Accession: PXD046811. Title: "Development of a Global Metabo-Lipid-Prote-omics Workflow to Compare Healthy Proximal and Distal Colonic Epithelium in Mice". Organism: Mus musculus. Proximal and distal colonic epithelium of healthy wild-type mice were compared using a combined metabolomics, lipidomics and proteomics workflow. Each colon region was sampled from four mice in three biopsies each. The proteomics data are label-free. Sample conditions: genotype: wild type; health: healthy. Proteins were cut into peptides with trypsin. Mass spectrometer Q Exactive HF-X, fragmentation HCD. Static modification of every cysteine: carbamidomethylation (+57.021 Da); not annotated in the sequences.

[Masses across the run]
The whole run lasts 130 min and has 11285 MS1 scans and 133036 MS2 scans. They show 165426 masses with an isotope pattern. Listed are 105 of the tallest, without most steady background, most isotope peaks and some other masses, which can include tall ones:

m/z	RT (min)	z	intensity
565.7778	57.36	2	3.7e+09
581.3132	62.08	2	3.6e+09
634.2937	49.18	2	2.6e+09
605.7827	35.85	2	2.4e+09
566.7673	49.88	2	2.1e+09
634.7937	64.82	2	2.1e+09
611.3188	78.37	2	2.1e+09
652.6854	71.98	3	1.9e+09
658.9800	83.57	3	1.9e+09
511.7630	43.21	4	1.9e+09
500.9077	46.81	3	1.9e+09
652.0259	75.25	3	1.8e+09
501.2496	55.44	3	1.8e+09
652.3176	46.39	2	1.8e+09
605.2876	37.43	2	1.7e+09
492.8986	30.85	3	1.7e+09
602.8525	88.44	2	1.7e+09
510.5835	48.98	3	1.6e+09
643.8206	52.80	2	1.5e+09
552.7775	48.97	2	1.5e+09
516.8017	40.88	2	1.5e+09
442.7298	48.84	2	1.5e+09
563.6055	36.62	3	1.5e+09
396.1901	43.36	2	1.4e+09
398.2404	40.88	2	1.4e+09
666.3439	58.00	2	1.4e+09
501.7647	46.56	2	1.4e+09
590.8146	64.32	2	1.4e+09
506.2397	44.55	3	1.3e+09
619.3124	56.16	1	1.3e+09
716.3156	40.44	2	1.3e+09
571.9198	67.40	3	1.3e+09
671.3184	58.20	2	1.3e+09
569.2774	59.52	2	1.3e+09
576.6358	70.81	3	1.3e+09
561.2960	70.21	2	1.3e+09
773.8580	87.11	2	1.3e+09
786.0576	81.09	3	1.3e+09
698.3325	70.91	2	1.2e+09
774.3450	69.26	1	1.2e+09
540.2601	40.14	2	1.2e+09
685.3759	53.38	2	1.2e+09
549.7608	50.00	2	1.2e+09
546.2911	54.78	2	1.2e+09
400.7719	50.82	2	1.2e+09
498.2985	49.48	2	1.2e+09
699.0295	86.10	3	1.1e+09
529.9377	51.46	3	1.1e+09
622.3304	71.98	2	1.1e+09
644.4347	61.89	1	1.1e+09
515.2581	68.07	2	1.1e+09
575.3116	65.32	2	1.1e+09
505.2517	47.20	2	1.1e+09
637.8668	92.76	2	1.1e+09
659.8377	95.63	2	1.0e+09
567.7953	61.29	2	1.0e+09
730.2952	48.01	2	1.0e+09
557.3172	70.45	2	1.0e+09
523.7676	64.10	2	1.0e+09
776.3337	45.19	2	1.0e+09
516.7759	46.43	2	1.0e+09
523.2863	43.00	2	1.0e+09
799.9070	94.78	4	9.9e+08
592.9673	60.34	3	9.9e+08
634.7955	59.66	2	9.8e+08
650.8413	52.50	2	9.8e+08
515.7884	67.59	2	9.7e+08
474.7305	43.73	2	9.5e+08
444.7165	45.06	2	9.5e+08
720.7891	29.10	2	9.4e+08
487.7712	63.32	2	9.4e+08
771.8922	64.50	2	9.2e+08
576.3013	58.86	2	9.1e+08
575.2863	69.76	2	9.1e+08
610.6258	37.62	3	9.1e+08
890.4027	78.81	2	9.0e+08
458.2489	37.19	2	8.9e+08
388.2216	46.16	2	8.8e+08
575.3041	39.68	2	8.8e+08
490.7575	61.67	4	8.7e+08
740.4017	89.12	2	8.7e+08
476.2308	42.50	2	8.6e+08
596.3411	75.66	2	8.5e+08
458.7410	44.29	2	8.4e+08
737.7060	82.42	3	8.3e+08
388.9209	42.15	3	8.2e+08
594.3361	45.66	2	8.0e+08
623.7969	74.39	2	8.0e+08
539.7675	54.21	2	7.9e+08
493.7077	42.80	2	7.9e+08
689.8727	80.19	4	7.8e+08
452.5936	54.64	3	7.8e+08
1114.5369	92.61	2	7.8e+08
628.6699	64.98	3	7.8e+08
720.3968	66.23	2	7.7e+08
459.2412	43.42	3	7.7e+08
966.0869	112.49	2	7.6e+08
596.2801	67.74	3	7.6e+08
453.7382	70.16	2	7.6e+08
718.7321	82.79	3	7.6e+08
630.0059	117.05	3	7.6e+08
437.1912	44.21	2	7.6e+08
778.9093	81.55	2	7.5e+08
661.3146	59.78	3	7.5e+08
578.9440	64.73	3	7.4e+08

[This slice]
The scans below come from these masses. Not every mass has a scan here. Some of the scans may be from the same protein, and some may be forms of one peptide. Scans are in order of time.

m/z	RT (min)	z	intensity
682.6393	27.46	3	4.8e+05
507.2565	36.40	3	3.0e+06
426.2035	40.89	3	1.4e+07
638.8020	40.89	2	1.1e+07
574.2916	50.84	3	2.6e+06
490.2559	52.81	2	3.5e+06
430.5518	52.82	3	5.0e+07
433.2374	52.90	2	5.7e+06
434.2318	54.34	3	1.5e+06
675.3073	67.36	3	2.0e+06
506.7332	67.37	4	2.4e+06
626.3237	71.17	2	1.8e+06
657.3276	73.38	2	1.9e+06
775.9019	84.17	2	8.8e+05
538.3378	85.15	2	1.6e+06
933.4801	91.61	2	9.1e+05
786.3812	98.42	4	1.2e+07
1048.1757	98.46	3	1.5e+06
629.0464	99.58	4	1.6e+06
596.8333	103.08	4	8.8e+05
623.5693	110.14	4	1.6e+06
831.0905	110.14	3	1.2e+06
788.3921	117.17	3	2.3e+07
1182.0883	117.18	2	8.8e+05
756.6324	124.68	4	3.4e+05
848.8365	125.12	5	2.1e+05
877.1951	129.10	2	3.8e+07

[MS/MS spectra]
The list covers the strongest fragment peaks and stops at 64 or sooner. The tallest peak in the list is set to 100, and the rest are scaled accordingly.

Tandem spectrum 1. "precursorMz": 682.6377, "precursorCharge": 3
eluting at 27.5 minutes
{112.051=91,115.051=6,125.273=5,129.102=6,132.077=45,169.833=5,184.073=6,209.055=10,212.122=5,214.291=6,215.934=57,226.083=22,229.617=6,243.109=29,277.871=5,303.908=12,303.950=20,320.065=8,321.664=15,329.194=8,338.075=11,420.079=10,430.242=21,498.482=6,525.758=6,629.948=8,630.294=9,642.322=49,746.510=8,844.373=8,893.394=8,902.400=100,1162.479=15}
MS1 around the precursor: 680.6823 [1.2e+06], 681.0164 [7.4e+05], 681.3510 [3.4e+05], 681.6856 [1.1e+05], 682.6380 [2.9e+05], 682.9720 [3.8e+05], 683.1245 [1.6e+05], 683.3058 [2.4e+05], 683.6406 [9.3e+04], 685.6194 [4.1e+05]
Top candidate: NQPSRPSSCSTSDPDTPGR
Est. probability: 90%
Source protein: Protein Shroom3 (Shroom3, Q9QXN0)
Matched peaks:
b2-NH3: 226.08
b2: 243.11
y6++: 321.66
y3: 329.19
y4: 430.24
y6: 642.32
y8: 844.37
y17-H2O++: 893.39
y17++: 902.40

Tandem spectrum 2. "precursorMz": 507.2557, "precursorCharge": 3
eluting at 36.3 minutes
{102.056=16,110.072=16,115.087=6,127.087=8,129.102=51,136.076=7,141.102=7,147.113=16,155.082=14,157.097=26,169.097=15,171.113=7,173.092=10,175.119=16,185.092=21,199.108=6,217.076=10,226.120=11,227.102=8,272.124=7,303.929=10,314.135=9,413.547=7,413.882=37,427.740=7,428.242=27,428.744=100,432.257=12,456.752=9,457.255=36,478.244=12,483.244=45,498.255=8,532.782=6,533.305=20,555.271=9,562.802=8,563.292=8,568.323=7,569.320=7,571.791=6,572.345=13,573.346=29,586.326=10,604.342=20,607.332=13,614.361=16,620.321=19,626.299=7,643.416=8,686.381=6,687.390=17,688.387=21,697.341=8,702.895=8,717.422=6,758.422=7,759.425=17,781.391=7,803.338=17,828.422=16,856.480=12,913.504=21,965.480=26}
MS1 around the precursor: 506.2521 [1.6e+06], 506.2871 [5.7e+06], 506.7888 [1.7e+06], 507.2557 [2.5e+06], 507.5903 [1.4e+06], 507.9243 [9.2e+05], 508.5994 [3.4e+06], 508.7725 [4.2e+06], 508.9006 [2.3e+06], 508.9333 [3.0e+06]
Top candidate: SPEAAVPSSSPHTPR
Est. probability: 95%
Source protein: Protein Shroom3 (Shroom3, Q9QXN0)
Matched peaks:
imm. E: 102.06
imm. H: 110.07
a2: 157.10
y1: 175.12
b2: 185.09
b3: 314.14
y14+++: 478.24
y9++: 483.24
y10++: 532.78
y5: 607.33
y7: 781.39
y9: 965.48

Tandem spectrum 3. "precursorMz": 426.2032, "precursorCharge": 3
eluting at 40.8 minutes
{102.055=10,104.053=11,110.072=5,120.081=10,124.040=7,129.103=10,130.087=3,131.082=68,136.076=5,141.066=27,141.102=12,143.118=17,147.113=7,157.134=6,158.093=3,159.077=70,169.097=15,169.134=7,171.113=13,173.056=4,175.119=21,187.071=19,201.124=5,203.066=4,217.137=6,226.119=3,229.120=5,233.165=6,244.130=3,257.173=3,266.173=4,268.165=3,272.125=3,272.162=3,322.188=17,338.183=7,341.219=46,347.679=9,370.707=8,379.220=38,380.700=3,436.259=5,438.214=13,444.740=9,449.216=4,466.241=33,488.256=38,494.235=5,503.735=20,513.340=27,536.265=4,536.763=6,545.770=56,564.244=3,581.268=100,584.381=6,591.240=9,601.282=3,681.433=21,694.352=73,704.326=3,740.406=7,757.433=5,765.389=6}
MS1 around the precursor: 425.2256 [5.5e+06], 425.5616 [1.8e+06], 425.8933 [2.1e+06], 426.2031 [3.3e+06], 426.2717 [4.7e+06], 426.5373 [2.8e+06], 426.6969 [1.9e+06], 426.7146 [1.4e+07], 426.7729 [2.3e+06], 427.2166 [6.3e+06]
Top candidate: GEDSMPESLRR
Est. probability: 99%
Source protein: UDP-glucose 4-epimerase (Gale, Q8R059)
Matched peaks:
imm. E: 102.06
imm. M: 104.05
y1-NH3: 158.09
a2: 159.08
y1: 175.12
b2: 187.07
y4++: 266.17
y6-NH3++: 370.71
y6++: 379.22
y7++: 444.74
y8++: 488.26
y9-H2O++: 536.76
y9++: 545.77
y10-H2O++: 601.28
y6-NH3: 740.41
y6: 757.43
Further peaks fit a co-eluting peptide: SALDQYR, charge 2, m/z 426.72; its peaks: b3 272.16, y2 338.18, y3 466.24, y4 581.27, y5 694.35, y6 765.39

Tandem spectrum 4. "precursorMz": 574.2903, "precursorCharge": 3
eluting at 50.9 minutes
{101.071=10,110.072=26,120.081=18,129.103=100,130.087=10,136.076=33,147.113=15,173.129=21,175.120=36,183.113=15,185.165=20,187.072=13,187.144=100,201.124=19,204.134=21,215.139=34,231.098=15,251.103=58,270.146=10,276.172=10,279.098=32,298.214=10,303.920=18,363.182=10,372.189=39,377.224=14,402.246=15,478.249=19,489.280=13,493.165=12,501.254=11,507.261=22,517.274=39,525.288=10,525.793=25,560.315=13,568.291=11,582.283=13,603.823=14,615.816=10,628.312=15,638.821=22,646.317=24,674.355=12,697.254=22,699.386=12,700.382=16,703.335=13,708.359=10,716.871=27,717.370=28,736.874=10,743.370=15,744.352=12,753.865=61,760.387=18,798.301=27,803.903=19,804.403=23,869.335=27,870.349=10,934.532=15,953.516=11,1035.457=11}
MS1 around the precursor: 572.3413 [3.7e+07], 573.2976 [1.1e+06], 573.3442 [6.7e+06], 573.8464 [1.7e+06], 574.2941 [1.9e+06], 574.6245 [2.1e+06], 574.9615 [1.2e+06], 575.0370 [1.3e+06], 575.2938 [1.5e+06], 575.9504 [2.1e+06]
Top candidate: TLTELKDDMNAEGKR
Est. probability: 99%
Source protein: E3 ubiquitin-protein ligase TRIM31 (Trim31, Q8R0K2)
Matched peaks:
y1: 175.12
a2: 187.14
b2: 215.14
y4: 489.28
y5: 560.32
precursor-H2O+++: 568.29
y10++: 582.28
y11++: 638.82
y6: 674.36
y12++: 703.34
y13++: 753.87
y9: 1035.46

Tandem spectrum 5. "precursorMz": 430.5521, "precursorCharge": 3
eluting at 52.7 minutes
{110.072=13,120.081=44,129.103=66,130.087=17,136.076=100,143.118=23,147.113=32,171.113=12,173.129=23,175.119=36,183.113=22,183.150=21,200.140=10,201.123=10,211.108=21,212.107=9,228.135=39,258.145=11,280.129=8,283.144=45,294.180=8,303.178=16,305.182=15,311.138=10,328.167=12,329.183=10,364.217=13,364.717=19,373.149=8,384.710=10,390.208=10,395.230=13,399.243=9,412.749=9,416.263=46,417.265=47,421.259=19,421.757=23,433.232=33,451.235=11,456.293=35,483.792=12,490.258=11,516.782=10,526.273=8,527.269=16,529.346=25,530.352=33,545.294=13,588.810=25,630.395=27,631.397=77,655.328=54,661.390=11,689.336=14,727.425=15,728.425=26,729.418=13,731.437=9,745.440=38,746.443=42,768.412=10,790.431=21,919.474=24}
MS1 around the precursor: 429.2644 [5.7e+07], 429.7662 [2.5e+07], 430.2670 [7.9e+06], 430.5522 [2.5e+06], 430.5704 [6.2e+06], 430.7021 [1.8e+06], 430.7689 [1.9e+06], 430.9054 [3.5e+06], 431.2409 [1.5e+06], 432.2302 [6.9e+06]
Top candidate: YFNPIGAHASGR
Est. probability: 99%
Source protein: UDP-glucose 4-epimerase (Gale, Q8R059)
Matched peaks:
imm. H: 110.07
imm. F: 120.08
imm. Y: 136.08
y1: 175.12
a2: 283.14
b2: 311.14
y7++: 328.17
y8++: 384.71
y4: 390.21
y9++: 433.23
y10++: 490.26
y5: 527.27
y7: 655.33
y8: 768.41

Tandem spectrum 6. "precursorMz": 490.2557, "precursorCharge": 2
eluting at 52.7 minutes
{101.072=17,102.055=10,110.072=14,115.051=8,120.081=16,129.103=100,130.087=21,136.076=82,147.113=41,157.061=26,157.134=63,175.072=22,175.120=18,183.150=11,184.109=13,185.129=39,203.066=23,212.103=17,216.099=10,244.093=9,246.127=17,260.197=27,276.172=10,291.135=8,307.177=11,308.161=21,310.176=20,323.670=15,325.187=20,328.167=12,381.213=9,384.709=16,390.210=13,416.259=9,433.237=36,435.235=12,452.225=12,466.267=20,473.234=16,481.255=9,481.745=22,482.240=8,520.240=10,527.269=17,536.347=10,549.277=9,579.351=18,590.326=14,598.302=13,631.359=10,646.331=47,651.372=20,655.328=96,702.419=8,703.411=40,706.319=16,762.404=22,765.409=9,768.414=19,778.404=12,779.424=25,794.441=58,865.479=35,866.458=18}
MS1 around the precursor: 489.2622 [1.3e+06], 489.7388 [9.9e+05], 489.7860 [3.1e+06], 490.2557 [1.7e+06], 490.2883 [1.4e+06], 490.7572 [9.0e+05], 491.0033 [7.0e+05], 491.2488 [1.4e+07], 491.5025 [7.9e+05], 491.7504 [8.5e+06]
Relative to scan 5, the neutral mass is about 310.14 Da lighter. The two peak together, so the shorter may have broken off the longer in the ion source. The peaks in common include that scan's y1, y4, y5, y7, y7++, y8, y8++ and y9++.
Top candidate: NPIGAHASGR
Est. probability: 99%
Source protein: UDP-glucose 4-epimerase (Gale, Q8R059)
Matched peaks:
imm. H: 110.07
y1: 175.12
a2: 184.11
b2: 212.10
int. ASG: 216.10
b3-H2O: 307.18
b3-NH3: 308.16
b3: 325.19
y7++: 328.17
y8++: 384.71
y4: 390.21
y9++: 433.24
b5-H2O: 435.24
precursor-H2O++: 481.26
precursor-NH3++: 481.75
y5: 527.27
y6: 598.30
y7: 655.33
y8: 768.41

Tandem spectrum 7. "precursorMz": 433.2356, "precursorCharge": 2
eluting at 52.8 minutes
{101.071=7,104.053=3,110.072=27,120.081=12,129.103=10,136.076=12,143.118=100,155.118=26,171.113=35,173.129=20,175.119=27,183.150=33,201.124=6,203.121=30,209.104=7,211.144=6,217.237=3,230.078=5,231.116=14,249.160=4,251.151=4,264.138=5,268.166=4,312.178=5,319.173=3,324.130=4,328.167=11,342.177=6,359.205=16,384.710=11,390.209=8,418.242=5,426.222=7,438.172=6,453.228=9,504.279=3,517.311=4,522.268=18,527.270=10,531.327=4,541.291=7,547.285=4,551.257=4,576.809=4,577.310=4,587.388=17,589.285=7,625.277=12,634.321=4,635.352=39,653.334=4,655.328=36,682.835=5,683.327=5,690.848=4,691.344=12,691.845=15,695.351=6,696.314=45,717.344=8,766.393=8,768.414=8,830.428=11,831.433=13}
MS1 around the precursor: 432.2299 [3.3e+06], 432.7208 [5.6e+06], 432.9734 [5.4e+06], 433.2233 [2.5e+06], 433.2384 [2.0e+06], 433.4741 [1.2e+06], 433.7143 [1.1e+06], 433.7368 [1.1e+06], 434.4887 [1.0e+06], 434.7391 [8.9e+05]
Relative to scan 6, the neutral mass is about 114.04 Da lighter. Recurring here: that scan's y1, y4, y5, y7, y7++, y8 and y8++. Moved by the same mass: that scan's b3 to 211.14 (b2 here).
Top candidate: PIGAHASGR
Est. probability: 70%
Close rivals: PIGTAHNR (prob. 30%)
The fragments do not clearly separate these candidates.
Source protein: UDP-glucose 4-epimerase (Gale, Q8R059), if the peptide is right
Matched peaks (top candidate):
imm. H: 110.07
y1: 175.12
a2: 183.15
b2: 211.14
y5++: 264.14
b3: 268.17
y3: 319.17
y7++: 328.17
y8++: 384.71
y4: 390.21
y5: 527.27
y7: 655.33
y8: 768.41

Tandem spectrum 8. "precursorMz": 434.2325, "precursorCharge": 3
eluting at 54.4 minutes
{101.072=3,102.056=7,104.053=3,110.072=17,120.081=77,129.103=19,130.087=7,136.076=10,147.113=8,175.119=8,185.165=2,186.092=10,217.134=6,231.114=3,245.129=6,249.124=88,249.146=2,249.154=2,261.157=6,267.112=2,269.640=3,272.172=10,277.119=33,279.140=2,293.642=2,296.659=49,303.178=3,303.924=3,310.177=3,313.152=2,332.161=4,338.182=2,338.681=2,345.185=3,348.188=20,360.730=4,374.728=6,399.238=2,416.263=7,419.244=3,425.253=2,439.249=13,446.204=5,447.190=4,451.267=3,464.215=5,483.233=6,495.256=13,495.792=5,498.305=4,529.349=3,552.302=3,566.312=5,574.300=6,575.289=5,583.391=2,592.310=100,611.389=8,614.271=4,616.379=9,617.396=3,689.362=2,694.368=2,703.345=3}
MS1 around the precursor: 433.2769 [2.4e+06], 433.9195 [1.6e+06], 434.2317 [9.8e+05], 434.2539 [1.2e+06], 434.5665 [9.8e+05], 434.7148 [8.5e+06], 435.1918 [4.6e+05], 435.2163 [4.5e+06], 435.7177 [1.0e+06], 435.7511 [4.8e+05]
Top candidate: PRDNMASLIQR
Est. probability: 90%
Source protein: 2-aminoethanethiol dioxygenase (Ado, Q6PDY2)
Matched peaks:
imm. Q: 101.07
imm. M: 104.05
y1: 175.12
y2: 303.18
y3-NH3: 399.24
y3: 416.26
b4: 483.23
y4: 529.35
b5: 614.27
y5: 616.38
Further peaks fit a co-eluting peptide: LREVLHELYK, charge 3, m/z 433.92; its peaks: y1 147.11, y2 310.18, b4 498.31, y4 552.30, b5 611.39, y5 689.36

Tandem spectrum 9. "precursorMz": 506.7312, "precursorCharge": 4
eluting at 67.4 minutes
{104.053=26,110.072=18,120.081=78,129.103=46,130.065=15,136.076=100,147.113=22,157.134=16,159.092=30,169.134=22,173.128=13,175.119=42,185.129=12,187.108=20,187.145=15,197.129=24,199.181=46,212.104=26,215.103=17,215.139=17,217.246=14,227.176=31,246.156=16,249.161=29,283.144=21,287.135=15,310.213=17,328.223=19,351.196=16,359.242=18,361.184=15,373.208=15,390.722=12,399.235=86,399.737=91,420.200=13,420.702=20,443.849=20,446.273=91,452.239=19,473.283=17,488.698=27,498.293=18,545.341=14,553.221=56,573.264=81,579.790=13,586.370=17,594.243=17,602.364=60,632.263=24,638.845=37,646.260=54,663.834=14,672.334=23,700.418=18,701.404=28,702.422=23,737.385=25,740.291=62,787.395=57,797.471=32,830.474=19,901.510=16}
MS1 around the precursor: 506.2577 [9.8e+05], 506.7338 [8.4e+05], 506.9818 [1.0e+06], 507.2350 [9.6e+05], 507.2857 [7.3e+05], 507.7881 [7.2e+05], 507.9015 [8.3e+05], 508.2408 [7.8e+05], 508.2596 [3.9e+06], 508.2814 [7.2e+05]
Top candidate: TCRGDRDDEWMGVSLAR
Est. probability: 99%
Source protein: Integrin alpha-9 (Itga9, B8JK39)
Matched peaks:
imm. M: 104.05
imm. W: 159.09
y1: 175.12
y2: 246.16
y3: 359.24
y4: 446.27
b8++: 488.70
y5: 545.34
b9++: 553.22
y6: 602.36
b10++: 646.26
b12++: 740.29

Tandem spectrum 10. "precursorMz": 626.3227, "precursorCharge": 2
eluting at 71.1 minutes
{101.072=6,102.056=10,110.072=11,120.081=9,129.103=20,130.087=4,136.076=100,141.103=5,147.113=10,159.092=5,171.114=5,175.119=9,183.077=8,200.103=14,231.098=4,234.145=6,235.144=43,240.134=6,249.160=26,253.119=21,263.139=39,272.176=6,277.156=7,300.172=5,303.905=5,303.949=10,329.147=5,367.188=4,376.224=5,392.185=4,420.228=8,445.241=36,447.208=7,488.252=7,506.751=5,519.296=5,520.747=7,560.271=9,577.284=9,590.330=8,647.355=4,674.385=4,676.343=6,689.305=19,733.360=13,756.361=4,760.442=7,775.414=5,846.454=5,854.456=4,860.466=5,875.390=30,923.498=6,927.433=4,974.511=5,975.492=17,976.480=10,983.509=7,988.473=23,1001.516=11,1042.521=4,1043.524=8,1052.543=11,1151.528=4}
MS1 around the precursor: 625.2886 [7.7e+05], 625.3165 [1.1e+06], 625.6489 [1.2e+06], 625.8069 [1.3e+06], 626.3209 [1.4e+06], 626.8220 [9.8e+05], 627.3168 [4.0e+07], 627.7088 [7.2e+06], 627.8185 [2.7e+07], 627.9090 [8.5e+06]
Top candidate: AQEYLQVCLK
Est. probability: 99%
Source protein: E3 ubiquitin-protein ligase TRIM31 (Trim31, Q8R0K2)
Matched peaks:
imm. Q: 101.07
imm. E: 102.06
y1-H2O: 129.10
y1-NH3: 130.09
imm. Y: 136.08
y1: 147.11
b2-NH3: 183.08
b2: 200.10
b3: 329.15
y3: 420.23
y4: 519.30
y5: 647.36
b6: 733.36
y6: 760.44
y7: 923.50
y8: 1052.54
Further peaks fit a co-eluting peptide: VYLWEDPNSK, charge 2, m/z 625.81; its peaks: y2 234.15, b2 263.14, b3 376.22, y4 445.24, y5 560.27, y7 875.39, y8 988.47

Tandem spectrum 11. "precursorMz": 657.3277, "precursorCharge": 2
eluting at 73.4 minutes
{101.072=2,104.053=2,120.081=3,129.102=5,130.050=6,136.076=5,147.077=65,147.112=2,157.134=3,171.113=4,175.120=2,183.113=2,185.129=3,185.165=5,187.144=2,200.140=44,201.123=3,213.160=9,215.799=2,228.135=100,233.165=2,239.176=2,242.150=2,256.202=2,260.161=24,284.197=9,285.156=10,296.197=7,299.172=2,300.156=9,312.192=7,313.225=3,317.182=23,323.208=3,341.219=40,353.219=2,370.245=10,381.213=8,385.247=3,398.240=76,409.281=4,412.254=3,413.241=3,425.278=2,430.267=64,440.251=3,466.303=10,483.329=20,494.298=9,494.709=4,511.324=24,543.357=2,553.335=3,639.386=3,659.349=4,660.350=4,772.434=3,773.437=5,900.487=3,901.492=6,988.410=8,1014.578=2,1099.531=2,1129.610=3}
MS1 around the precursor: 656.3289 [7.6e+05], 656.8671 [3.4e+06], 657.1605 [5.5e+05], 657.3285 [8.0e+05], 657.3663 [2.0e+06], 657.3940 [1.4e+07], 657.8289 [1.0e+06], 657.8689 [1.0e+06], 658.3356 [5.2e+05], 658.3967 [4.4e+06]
Top candidate: VLIPCYEEYK
Est. probability: 90%
Source protein: Integrin alpha-9 (Itga9, B8JK39)
Matched peaks:
y1-H2O: 129.10
imm. Y: 136.08
y1: 147.11
a2: 185.17
b2: 213.16
y7++: 494.71
y7: 988.41
Further peaks fit a co-eluting peptide: LADIQIEQLNR, charge 2, m/z 656.87; its peaks: y1 175.12, b2 185.13, b3 300.16, b4 413.24, y5 659.35, y6 772.43, y7 900.49

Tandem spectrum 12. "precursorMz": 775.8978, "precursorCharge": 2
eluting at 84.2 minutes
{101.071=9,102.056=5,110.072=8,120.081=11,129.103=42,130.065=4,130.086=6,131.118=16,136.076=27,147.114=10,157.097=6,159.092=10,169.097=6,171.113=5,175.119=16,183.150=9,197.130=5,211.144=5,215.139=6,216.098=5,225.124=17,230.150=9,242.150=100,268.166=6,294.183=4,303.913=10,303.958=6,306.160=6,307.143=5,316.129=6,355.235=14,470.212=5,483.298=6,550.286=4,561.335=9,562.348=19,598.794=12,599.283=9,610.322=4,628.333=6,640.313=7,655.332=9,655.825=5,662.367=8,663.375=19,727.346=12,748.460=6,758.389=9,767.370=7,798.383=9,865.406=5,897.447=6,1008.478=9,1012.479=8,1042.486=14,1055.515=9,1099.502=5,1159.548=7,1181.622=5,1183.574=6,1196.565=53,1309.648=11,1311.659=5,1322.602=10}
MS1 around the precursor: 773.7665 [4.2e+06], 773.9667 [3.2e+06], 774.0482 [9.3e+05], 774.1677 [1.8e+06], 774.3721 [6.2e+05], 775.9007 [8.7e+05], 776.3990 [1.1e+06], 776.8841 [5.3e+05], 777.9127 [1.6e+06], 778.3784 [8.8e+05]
Top candidate: LQLPSDVASGLYCK
Est. probability: 99%
Source protein: Methyl-CpG-binding domain protein 1 (Mbd1, Q9Z2E2)
Matched peaks:
imm. Q: 101.07
y1-H2O: 129.10
y1-NH3: 130.09
imm. Y: 136.08
y1: 147.11
int. VA: 171.11
int. LP-CO: 183.15
int. LP: 211.14
int. ASG: 216.10
b2-NH3: 225.12
b2: 242.15
y2: 307.14
b3: 355.24
y3: 470.21
y5: 640.31
y12++: 655.33
y6: 727.35
y7: 798.38
y8: 897.45
y9: 1012.48
y10: 1099.50
y11: 1196.57
y12: 1309.65

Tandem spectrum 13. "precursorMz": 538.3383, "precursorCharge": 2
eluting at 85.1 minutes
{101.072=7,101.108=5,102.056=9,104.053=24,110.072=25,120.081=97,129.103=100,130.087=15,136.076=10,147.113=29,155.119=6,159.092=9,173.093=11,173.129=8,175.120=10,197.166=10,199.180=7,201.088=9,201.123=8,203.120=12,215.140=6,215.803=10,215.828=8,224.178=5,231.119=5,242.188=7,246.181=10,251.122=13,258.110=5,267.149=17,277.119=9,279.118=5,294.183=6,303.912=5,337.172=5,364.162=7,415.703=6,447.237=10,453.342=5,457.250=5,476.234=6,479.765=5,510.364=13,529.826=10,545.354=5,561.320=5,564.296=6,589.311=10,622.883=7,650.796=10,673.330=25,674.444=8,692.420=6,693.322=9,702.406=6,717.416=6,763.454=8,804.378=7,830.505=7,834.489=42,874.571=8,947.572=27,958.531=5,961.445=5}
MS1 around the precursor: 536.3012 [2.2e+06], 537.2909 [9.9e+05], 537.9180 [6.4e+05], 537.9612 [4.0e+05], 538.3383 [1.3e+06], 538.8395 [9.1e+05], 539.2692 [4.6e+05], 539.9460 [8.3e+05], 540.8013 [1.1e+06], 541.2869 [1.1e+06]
Top candidate: KLAAFWLVK
Est. probability: 99%
Source protein: Regulator of microtubule dynamics protein 1 (Rmdn1, Q9DCV4)
Matched peaks:
a1: 101.11
imm. F: 120.08
y1-H2O: 129.10
y1-NH3: 130.09
y1: 147.11
imm. W: 159.09
b2-H2O: 224.18
b2: 242.19
y2: 246.18
int. AAFW: 476.23
precursor-NH3++: 529.83
y4: 545.35
y5: 692.42
b6: 717.42
y6: 763.45
b7: 830.51
y7: 834.49
y8: 947.57

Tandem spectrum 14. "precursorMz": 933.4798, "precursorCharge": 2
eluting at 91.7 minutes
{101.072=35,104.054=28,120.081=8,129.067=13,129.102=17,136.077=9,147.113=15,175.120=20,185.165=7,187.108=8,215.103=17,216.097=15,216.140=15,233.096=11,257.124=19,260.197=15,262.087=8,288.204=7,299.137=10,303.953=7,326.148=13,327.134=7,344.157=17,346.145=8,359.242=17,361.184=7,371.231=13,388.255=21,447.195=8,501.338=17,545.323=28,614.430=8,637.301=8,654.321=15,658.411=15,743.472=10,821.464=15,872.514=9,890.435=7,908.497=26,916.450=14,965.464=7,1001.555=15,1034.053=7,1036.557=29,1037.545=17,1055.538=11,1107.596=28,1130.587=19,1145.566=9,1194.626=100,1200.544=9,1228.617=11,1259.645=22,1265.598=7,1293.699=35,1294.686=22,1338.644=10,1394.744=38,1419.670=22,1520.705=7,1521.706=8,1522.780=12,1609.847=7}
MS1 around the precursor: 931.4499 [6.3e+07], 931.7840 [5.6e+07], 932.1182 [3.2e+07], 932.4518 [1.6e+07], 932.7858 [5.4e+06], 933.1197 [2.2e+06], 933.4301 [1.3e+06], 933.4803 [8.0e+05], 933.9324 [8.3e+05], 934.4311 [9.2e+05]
Top candidate: GAQSQTVSAQSYIWALR
Est. probability: 99%
Source protein: E3 ubiquitin-protein ligase TRIM31 (Trim31, Q8R0K2)
Matched peaks:
a2: 101.07
b2: 129.07
imm. Y: 136.08
y1: 175.12
int. VS: 187.11
int. QS: 216.10
b3: 257.12
y2: 288.20
b4-H2O: 326.15
b4-NH3: 327.13
b4: 344.16
y3: 359.24
y4: 545.32
b7-H2O: 654.32
y5: 658.41
y6: 821.46
y7: 908.50
y8: 1036.56
y9: 1107.60
y10: 1194.63
y11: 1293.70
y12: 1394.74
y13: 1522.78
y14: 1609.85
Further peaks fit a co-eluting peptide: VDMTCEEEEELLQLK, charge 2, m/z 933.43; its peaks: y1 147.11, b2 215.10, y2 260.20, b3 346.15, y3 388.26, b4 447.20, y4 501.34, y6 743.47, y7 872.51, y8 1001.56, y10 1259.65, y11 1419.67

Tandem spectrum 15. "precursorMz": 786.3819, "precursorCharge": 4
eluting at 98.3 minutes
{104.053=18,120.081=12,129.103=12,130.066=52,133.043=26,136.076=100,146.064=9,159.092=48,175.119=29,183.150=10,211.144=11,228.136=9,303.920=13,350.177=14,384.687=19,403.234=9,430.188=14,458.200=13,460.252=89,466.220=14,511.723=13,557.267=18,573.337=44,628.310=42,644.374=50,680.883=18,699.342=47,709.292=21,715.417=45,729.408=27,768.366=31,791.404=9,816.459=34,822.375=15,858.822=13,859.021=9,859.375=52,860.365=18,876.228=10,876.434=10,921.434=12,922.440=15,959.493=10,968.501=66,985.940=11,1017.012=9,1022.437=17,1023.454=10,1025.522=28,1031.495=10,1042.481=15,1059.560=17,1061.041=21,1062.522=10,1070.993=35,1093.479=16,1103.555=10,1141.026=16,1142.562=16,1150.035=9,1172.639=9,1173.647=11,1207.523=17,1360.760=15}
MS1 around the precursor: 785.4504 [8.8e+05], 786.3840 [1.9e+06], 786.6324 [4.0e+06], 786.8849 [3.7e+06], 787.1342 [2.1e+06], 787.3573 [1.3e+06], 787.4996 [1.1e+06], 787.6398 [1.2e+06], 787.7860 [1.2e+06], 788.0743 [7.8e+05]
Top candidate: REGDVAACYANPSLAHEELGWTAALGLDR
Est. probability: 99%
Source protein: UDP-glucose 4-epimerase (Gale, Q8R059)
Matched peaks:
imm. C(cam): 133.04
imm. Y: 136.08
imm. W: 159.09
y1: 175.12
b7++: 350.18
y3: 403.23
b8++: 430.19
b4: 458.20
y4: 460.25
b9++: 511.72
b5: 557.27
y5: 573.34
b6: 628.31
y6: 644.37
b7: 699.34
y7: 715.42
y8: 816.46
b8: 859.38
y18-H2O++: 959.49
y18++: 968.50
b18++: 985.94
y19-NH3++: 1017.01
b9: 1022.44
y19++: 1025.52
b19++: 1042.48
y10: 1059.56
y20++: 1061.04
b20++: 1070.99
b10: 1093.48
y11: 1172.64
y11 13C: 1173.65
b11: 1207.52

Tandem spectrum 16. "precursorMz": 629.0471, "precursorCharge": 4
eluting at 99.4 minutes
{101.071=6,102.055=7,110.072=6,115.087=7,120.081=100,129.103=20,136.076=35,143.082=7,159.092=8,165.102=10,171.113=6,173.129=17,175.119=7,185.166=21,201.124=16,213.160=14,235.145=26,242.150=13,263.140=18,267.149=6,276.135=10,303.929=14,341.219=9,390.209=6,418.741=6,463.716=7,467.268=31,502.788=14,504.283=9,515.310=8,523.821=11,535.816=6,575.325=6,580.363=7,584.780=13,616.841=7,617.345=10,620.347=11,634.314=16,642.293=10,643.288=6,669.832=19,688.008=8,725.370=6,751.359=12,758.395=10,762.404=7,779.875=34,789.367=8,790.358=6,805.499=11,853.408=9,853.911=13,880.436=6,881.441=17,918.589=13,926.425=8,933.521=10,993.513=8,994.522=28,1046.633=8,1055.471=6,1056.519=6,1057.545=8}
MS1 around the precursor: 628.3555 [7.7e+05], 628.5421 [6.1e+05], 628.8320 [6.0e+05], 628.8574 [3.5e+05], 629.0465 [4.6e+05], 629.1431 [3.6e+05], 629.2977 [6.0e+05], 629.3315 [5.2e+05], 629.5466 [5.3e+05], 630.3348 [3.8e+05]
Top candidate: FQGPSGSFFGYAVLEHFHDNTR
Est. probability: 99%
Source protein: Integrin alpha-9 (Itga9, B8JK39)
Matched peaks:
imm. Q: 101.07
imm. E: 102.06
imm. H: 110.07
imm. F: 120.08
imm. Y: 136.08
int. AV: 171.11
y1: 175.12
int. VL-CO: 185.17
int. VL: 213.16
b2: 276.14
y3: 390.21
y7++: 463.72
y9++: 584.78
y10++: 634.31
y5: 642.29
b7-H2O: 643.29
y11++: 669.83
y12++: 751.36
y13++: 779.88
y6: 789.37
b8-H2O: 790.36
y14++: 853.41
b16-H2O++: 853.91
y7: 926.43
y8: 1055.47

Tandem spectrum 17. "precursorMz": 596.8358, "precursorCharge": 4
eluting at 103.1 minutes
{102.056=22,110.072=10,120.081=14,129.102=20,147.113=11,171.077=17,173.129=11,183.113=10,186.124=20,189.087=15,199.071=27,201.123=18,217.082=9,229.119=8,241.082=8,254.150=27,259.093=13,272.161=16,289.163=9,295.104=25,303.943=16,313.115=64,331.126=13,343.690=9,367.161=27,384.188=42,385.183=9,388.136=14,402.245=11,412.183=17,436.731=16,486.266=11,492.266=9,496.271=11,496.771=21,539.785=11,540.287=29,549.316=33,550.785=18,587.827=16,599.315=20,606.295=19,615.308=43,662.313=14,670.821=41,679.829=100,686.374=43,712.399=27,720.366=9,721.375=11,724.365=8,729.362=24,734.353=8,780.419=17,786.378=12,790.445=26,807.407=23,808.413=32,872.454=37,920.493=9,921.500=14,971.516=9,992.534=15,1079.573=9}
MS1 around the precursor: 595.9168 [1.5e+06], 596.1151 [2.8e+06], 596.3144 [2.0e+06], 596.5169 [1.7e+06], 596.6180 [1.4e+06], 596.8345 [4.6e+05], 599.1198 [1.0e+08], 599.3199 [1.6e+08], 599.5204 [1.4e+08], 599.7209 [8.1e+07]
Top candidate: IRAEELLDGIQDKIPTFQGLK
Est. probability: 90%
Source protein: N-acetylneuraminate lyase (Npl, Q9DCJ9)
Matched peaks:
imm. E: 102.06
imm. F: 120.08
y1-H2O: 129.10
y1: 147.11
b5: 599.32
b6: 712.40
y14++: 780.42
y7: 790.45
Further peaks fit a co-eluting peptide: ESNVEEEVWHFLRN, charge 3, m/z 596.62; its peaks: b2 217.08, y2 289.16, b3 331.13, y3 402.25, y4 549.32, y5 686.37, y6 872.45, y7 971.52

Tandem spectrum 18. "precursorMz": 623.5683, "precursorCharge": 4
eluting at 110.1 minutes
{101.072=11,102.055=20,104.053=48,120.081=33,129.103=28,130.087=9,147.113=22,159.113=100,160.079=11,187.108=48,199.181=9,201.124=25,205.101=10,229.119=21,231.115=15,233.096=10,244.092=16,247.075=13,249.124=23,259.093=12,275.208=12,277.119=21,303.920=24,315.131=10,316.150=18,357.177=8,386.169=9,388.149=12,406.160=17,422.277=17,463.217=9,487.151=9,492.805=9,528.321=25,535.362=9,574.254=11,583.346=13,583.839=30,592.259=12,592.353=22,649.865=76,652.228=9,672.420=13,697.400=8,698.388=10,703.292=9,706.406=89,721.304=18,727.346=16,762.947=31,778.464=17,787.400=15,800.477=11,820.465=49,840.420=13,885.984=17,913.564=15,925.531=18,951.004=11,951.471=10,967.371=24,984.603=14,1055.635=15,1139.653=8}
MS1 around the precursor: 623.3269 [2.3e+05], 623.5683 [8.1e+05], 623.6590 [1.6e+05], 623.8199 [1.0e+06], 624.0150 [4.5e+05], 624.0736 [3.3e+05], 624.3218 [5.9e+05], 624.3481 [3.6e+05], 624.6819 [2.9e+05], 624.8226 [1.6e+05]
Top candidate: SVEFEEMDILDQAALQHLFKK
Est. probability: 99%
Source protein: UDP-glucose 4-epimerase (Gale, Q8R059)
Matched peaks:
imm. Q: 101.07
imm. E: 102.06
imm. M: 104.05
imm. F: 120.08
y1-H2O: 129.10
y1-NH3: 130.09
y1: 147.11
a2: 159.11
b2: 187.11
int. VE-CO: 201.12
int. VE: 229.12
int. DQ: 244.09
int. MD: 247.08
int. EF-CO: 249.12
int. EE: 259.09
y2: 275.21
int. EF: 277.12
int. DQA: 315.13
b3: 316.15
int. LDQ: 357.18
int. DQAA: 386.17
int. EFE-H2O: 388.15
int. EFE: 406.16
y3: 422.28
b4: 463.22
y8++: 492.81
y9++: 528.32
y4: 535.36
b5-H2O: 574.25
y10-NH3++: 583.84
b5: 592.26
y10++: 592.35
y11++: 649.87
y5: 672.42
y12-H2O++: 697.40
b6-H2O: 703.29
y12++: 706.41
b6: 721.30
y13++: 762.95
y6: 800.48
y14++: 820.47
y15++: 885.98
y7: 913.56
b8: 967.37
y8: 984.60
y9: 1055.64

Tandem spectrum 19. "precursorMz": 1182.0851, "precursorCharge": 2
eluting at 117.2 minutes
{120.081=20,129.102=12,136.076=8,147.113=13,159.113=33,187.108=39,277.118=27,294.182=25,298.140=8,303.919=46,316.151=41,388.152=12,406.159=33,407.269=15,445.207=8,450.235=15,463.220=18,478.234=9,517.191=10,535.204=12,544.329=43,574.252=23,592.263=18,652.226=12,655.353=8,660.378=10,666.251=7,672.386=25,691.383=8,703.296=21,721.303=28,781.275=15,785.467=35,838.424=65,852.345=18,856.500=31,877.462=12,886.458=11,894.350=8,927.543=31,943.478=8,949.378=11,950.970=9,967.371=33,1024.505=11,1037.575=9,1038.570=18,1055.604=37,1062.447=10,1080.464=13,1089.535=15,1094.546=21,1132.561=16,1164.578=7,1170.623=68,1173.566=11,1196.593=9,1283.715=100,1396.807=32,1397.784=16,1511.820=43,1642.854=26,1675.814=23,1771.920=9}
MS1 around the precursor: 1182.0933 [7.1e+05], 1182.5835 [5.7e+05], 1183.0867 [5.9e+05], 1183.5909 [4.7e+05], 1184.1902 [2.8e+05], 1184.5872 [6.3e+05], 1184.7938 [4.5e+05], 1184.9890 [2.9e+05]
Against scan 18, this peptide measures about 128.09 Da lighter. Recurring here: that scan's b2, b3, b4, b5, b6, b8 and y1. Moved by the same mass: that scan's y3 to 294.18 (y2 here), y4 to 407.27 (y3 here), y5 to 544.33 (y4 here), y6 to 672.39 (y5 here), y7 to 785.47 (y6 here).
Top candidate: SVEFEEMDILDQAALQHLFK
Est. probability: 99%
Source protein: UDP-glucose 4-epimerase (Gale, Q8R059)
Matched peaks:
imm. F: 120.08
y1-H2O: 129.10
y1: 147.11
a2: 159.11
b2: 187.11
int. EF: 277.12
y2: 294.18
b3-H2O: 298.14
b3: 316.15
int. EFE-H2O: 388.15
int. EFE: 406.16
y3: 407.27
b4-H2O: 445.21
b4: 463.22
int. EFEE: 535.20
y4: 544.33
b5-H2O: 574.25
b5: 592.26
y5-NH3: 655.35
y5: 672.39
b6-H2O: 703.30
b6: 721.30
y6: 785.47
b7: 852.35
y7: 856.50
y15-H2O++: 877.46
y15++: 886.46
y8: 927.54
b8-H2O: 949.38
y16++: 950.97
b8: 967.37
y17++: 1024.51
y9-NH3: 1038.57
y9: 1055.60
b9-H2O: 1062.45
b9: 1080.46
y10: 1170.62
precursor-NH3++: 1173.57
y11: 1283.72
y12: 1396.81
y13: 1511.82
y14: 1642.85
y15: 1771.92

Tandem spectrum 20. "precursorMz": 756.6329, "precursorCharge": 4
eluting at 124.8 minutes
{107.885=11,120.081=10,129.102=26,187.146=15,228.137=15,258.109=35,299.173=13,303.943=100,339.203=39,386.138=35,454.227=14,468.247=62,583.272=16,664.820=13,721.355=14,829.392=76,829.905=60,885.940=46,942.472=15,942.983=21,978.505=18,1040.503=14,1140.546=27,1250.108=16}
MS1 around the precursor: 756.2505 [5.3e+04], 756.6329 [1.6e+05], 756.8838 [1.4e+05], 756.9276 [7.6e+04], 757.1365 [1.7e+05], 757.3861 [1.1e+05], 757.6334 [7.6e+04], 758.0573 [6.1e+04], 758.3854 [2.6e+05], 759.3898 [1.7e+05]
Top candidate: LNNALGEEVEALISELCKPNEFDKYK
Est. probability: 90%
Source protein: Protein Shroom3 (Shroom3, Q9QXN0)
Matched peaks:
imm. F: 120.08
y1-H2O: 129.10
b2: 228.14
y10++: 664.82
y11++: 721.36
y13++: 829.39
y14++: 885.94
y15++: 942.47
y8: 1040.50
b11: 1140.55

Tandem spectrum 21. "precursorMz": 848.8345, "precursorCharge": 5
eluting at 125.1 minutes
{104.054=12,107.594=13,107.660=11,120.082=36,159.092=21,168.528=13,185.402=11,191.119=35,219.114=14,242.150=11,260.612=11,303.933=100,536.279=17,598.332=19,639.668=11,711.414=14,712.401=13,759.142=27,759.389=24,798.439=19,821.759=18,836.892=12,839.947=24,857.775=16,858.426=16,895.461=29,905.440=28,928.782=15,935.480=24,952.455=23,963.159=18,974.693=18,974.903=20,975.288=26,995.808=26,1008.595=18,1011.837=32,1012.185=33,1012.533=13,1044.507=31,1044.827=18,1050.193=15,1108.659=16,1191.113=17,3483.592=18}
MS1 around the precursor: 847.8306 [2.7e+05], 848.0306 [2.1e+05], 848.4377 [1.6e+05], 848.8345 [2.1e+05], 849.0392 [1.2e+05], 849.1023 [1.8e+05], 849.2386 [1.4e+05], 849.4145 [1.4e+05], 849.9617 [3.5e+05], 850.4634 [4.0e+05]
Top candidate: RVQDVISPIVFEAAYSLDEHVMGEEDRELPDLTPVLR selected as M+2
Est. probability: 90%
Source protein: Integrin alpha-9 (Itga9, B8JK39)
Matched peaks:
imm. M: 104.05
imm. F: 120.08
b5: 598.33
b6: 711.41
y12++: 712.40
b7: 798.44
y21+++: 821.76
y24+++: 928.78
y16++: 935.48
y25+++: 952.46
b9: 1008.60
y27+++: 1044.51

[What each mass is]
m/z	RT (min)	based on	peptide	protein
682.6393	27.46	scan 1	NQPSRPSSCSTSDPDTPGR	Shroom3
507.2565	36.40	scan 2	SPEAAVPSSSPHTPR	Shroom3
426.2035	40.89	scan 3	GEDSMPESLRR	Gale
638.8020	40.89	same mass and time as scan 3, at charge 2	GEDSMPESLRR	Gale
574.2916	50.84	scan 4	TLTELKDDMNAEGKR	Trim31
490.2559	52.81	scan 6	NPIGAHASGR	Gale
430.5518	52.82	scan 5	YFNPIGAHASGR	Gale
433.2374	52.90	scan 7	PIGAHASGR (uncertain)	Gale, if the peptide is right
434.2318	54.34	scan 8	PRDNMASLIQR	Ado
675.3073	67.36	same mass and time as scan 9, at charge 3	TCRGDRDDEWMGVSLAR	Itga9
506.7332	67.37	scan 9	TCRGDRDDEWMGVSLAR	Itga9
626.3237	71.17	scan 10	AQEYLQVCLK	Trim31
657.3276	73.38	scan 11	VLIPCYEEYK	Itga9
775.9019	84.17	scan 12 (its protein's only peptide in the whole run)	LQLPSDVASGLYCK	Mbd1 (rests on one peptide)
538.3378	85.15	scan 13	KLAAFWLVK	Rmdn1
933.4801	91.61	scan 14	GAQSQTVSAQSYIWALR	Trim31
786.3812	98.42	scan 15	REGDVAACYANPSLAHEELGWTAALGLDR	Gale
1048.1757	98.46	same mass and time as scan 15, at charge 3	REGDVAACYANPSLAHEELGWTAALGLDR	Gale
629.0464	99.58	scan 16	FQGPSGSFFGYAVLEHFHDNTR	Itga9
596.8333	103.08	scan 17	IRAEELLDGIQDKIPTFQGLK	Npl
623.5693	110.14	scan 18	SVEFEEMDILDQAALQHLFKK	Gale
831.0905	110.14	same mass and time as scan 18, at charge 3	SVEFEEMDILDQAALQHLFKK	Gale
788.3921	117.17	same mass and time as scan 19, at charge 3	SVEFEEMDILDQAALQHLFK	Gale
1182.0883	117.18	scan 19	SVEFEEMDILDQAALQHLFK	Gale
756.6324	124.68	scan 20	LNNALGEEVEALISELCKPNEFDKYK	Shroom3
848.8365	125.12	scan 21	RVQDVISPIVFEAAYSLDEHVMGEEDRELPDLTPVLR selected as M+2	Itga9
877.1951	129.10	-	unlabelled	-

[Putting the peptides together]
- Scans 1, 2 and 20: 3 peptides of Protein Shroom3 (Shroom3, Q9QXN0). These scans cover residues 969-983, 1453-1471 and 1800-1825 of its 1986 residues.
- Scans 3, 5, 6, 15, 18 and 19: 6 peptides of UDP-glucose 4-epimerase (Gale, Q8R059). These scans cover residues 40-50, 58-78, 184-195 and 299-327 of its 347 residues. Scan 7 may belong here too.
- Scans 4, 10 and 14: 3 peptides of E3 ubiquitin-protein ligase TRIM31 (Trim31, Q8R0K2). These scans cover residues 288-302, 416-432 and 446-455 of its 507 residues.
- Scans 9, 11, 16 and 21: 4 peptides of Integrin alpha-9 (Itga9, B8JK39). These scans cover residues 41-62, 116-132, 176-185 and 566-602 of its 1036 residues.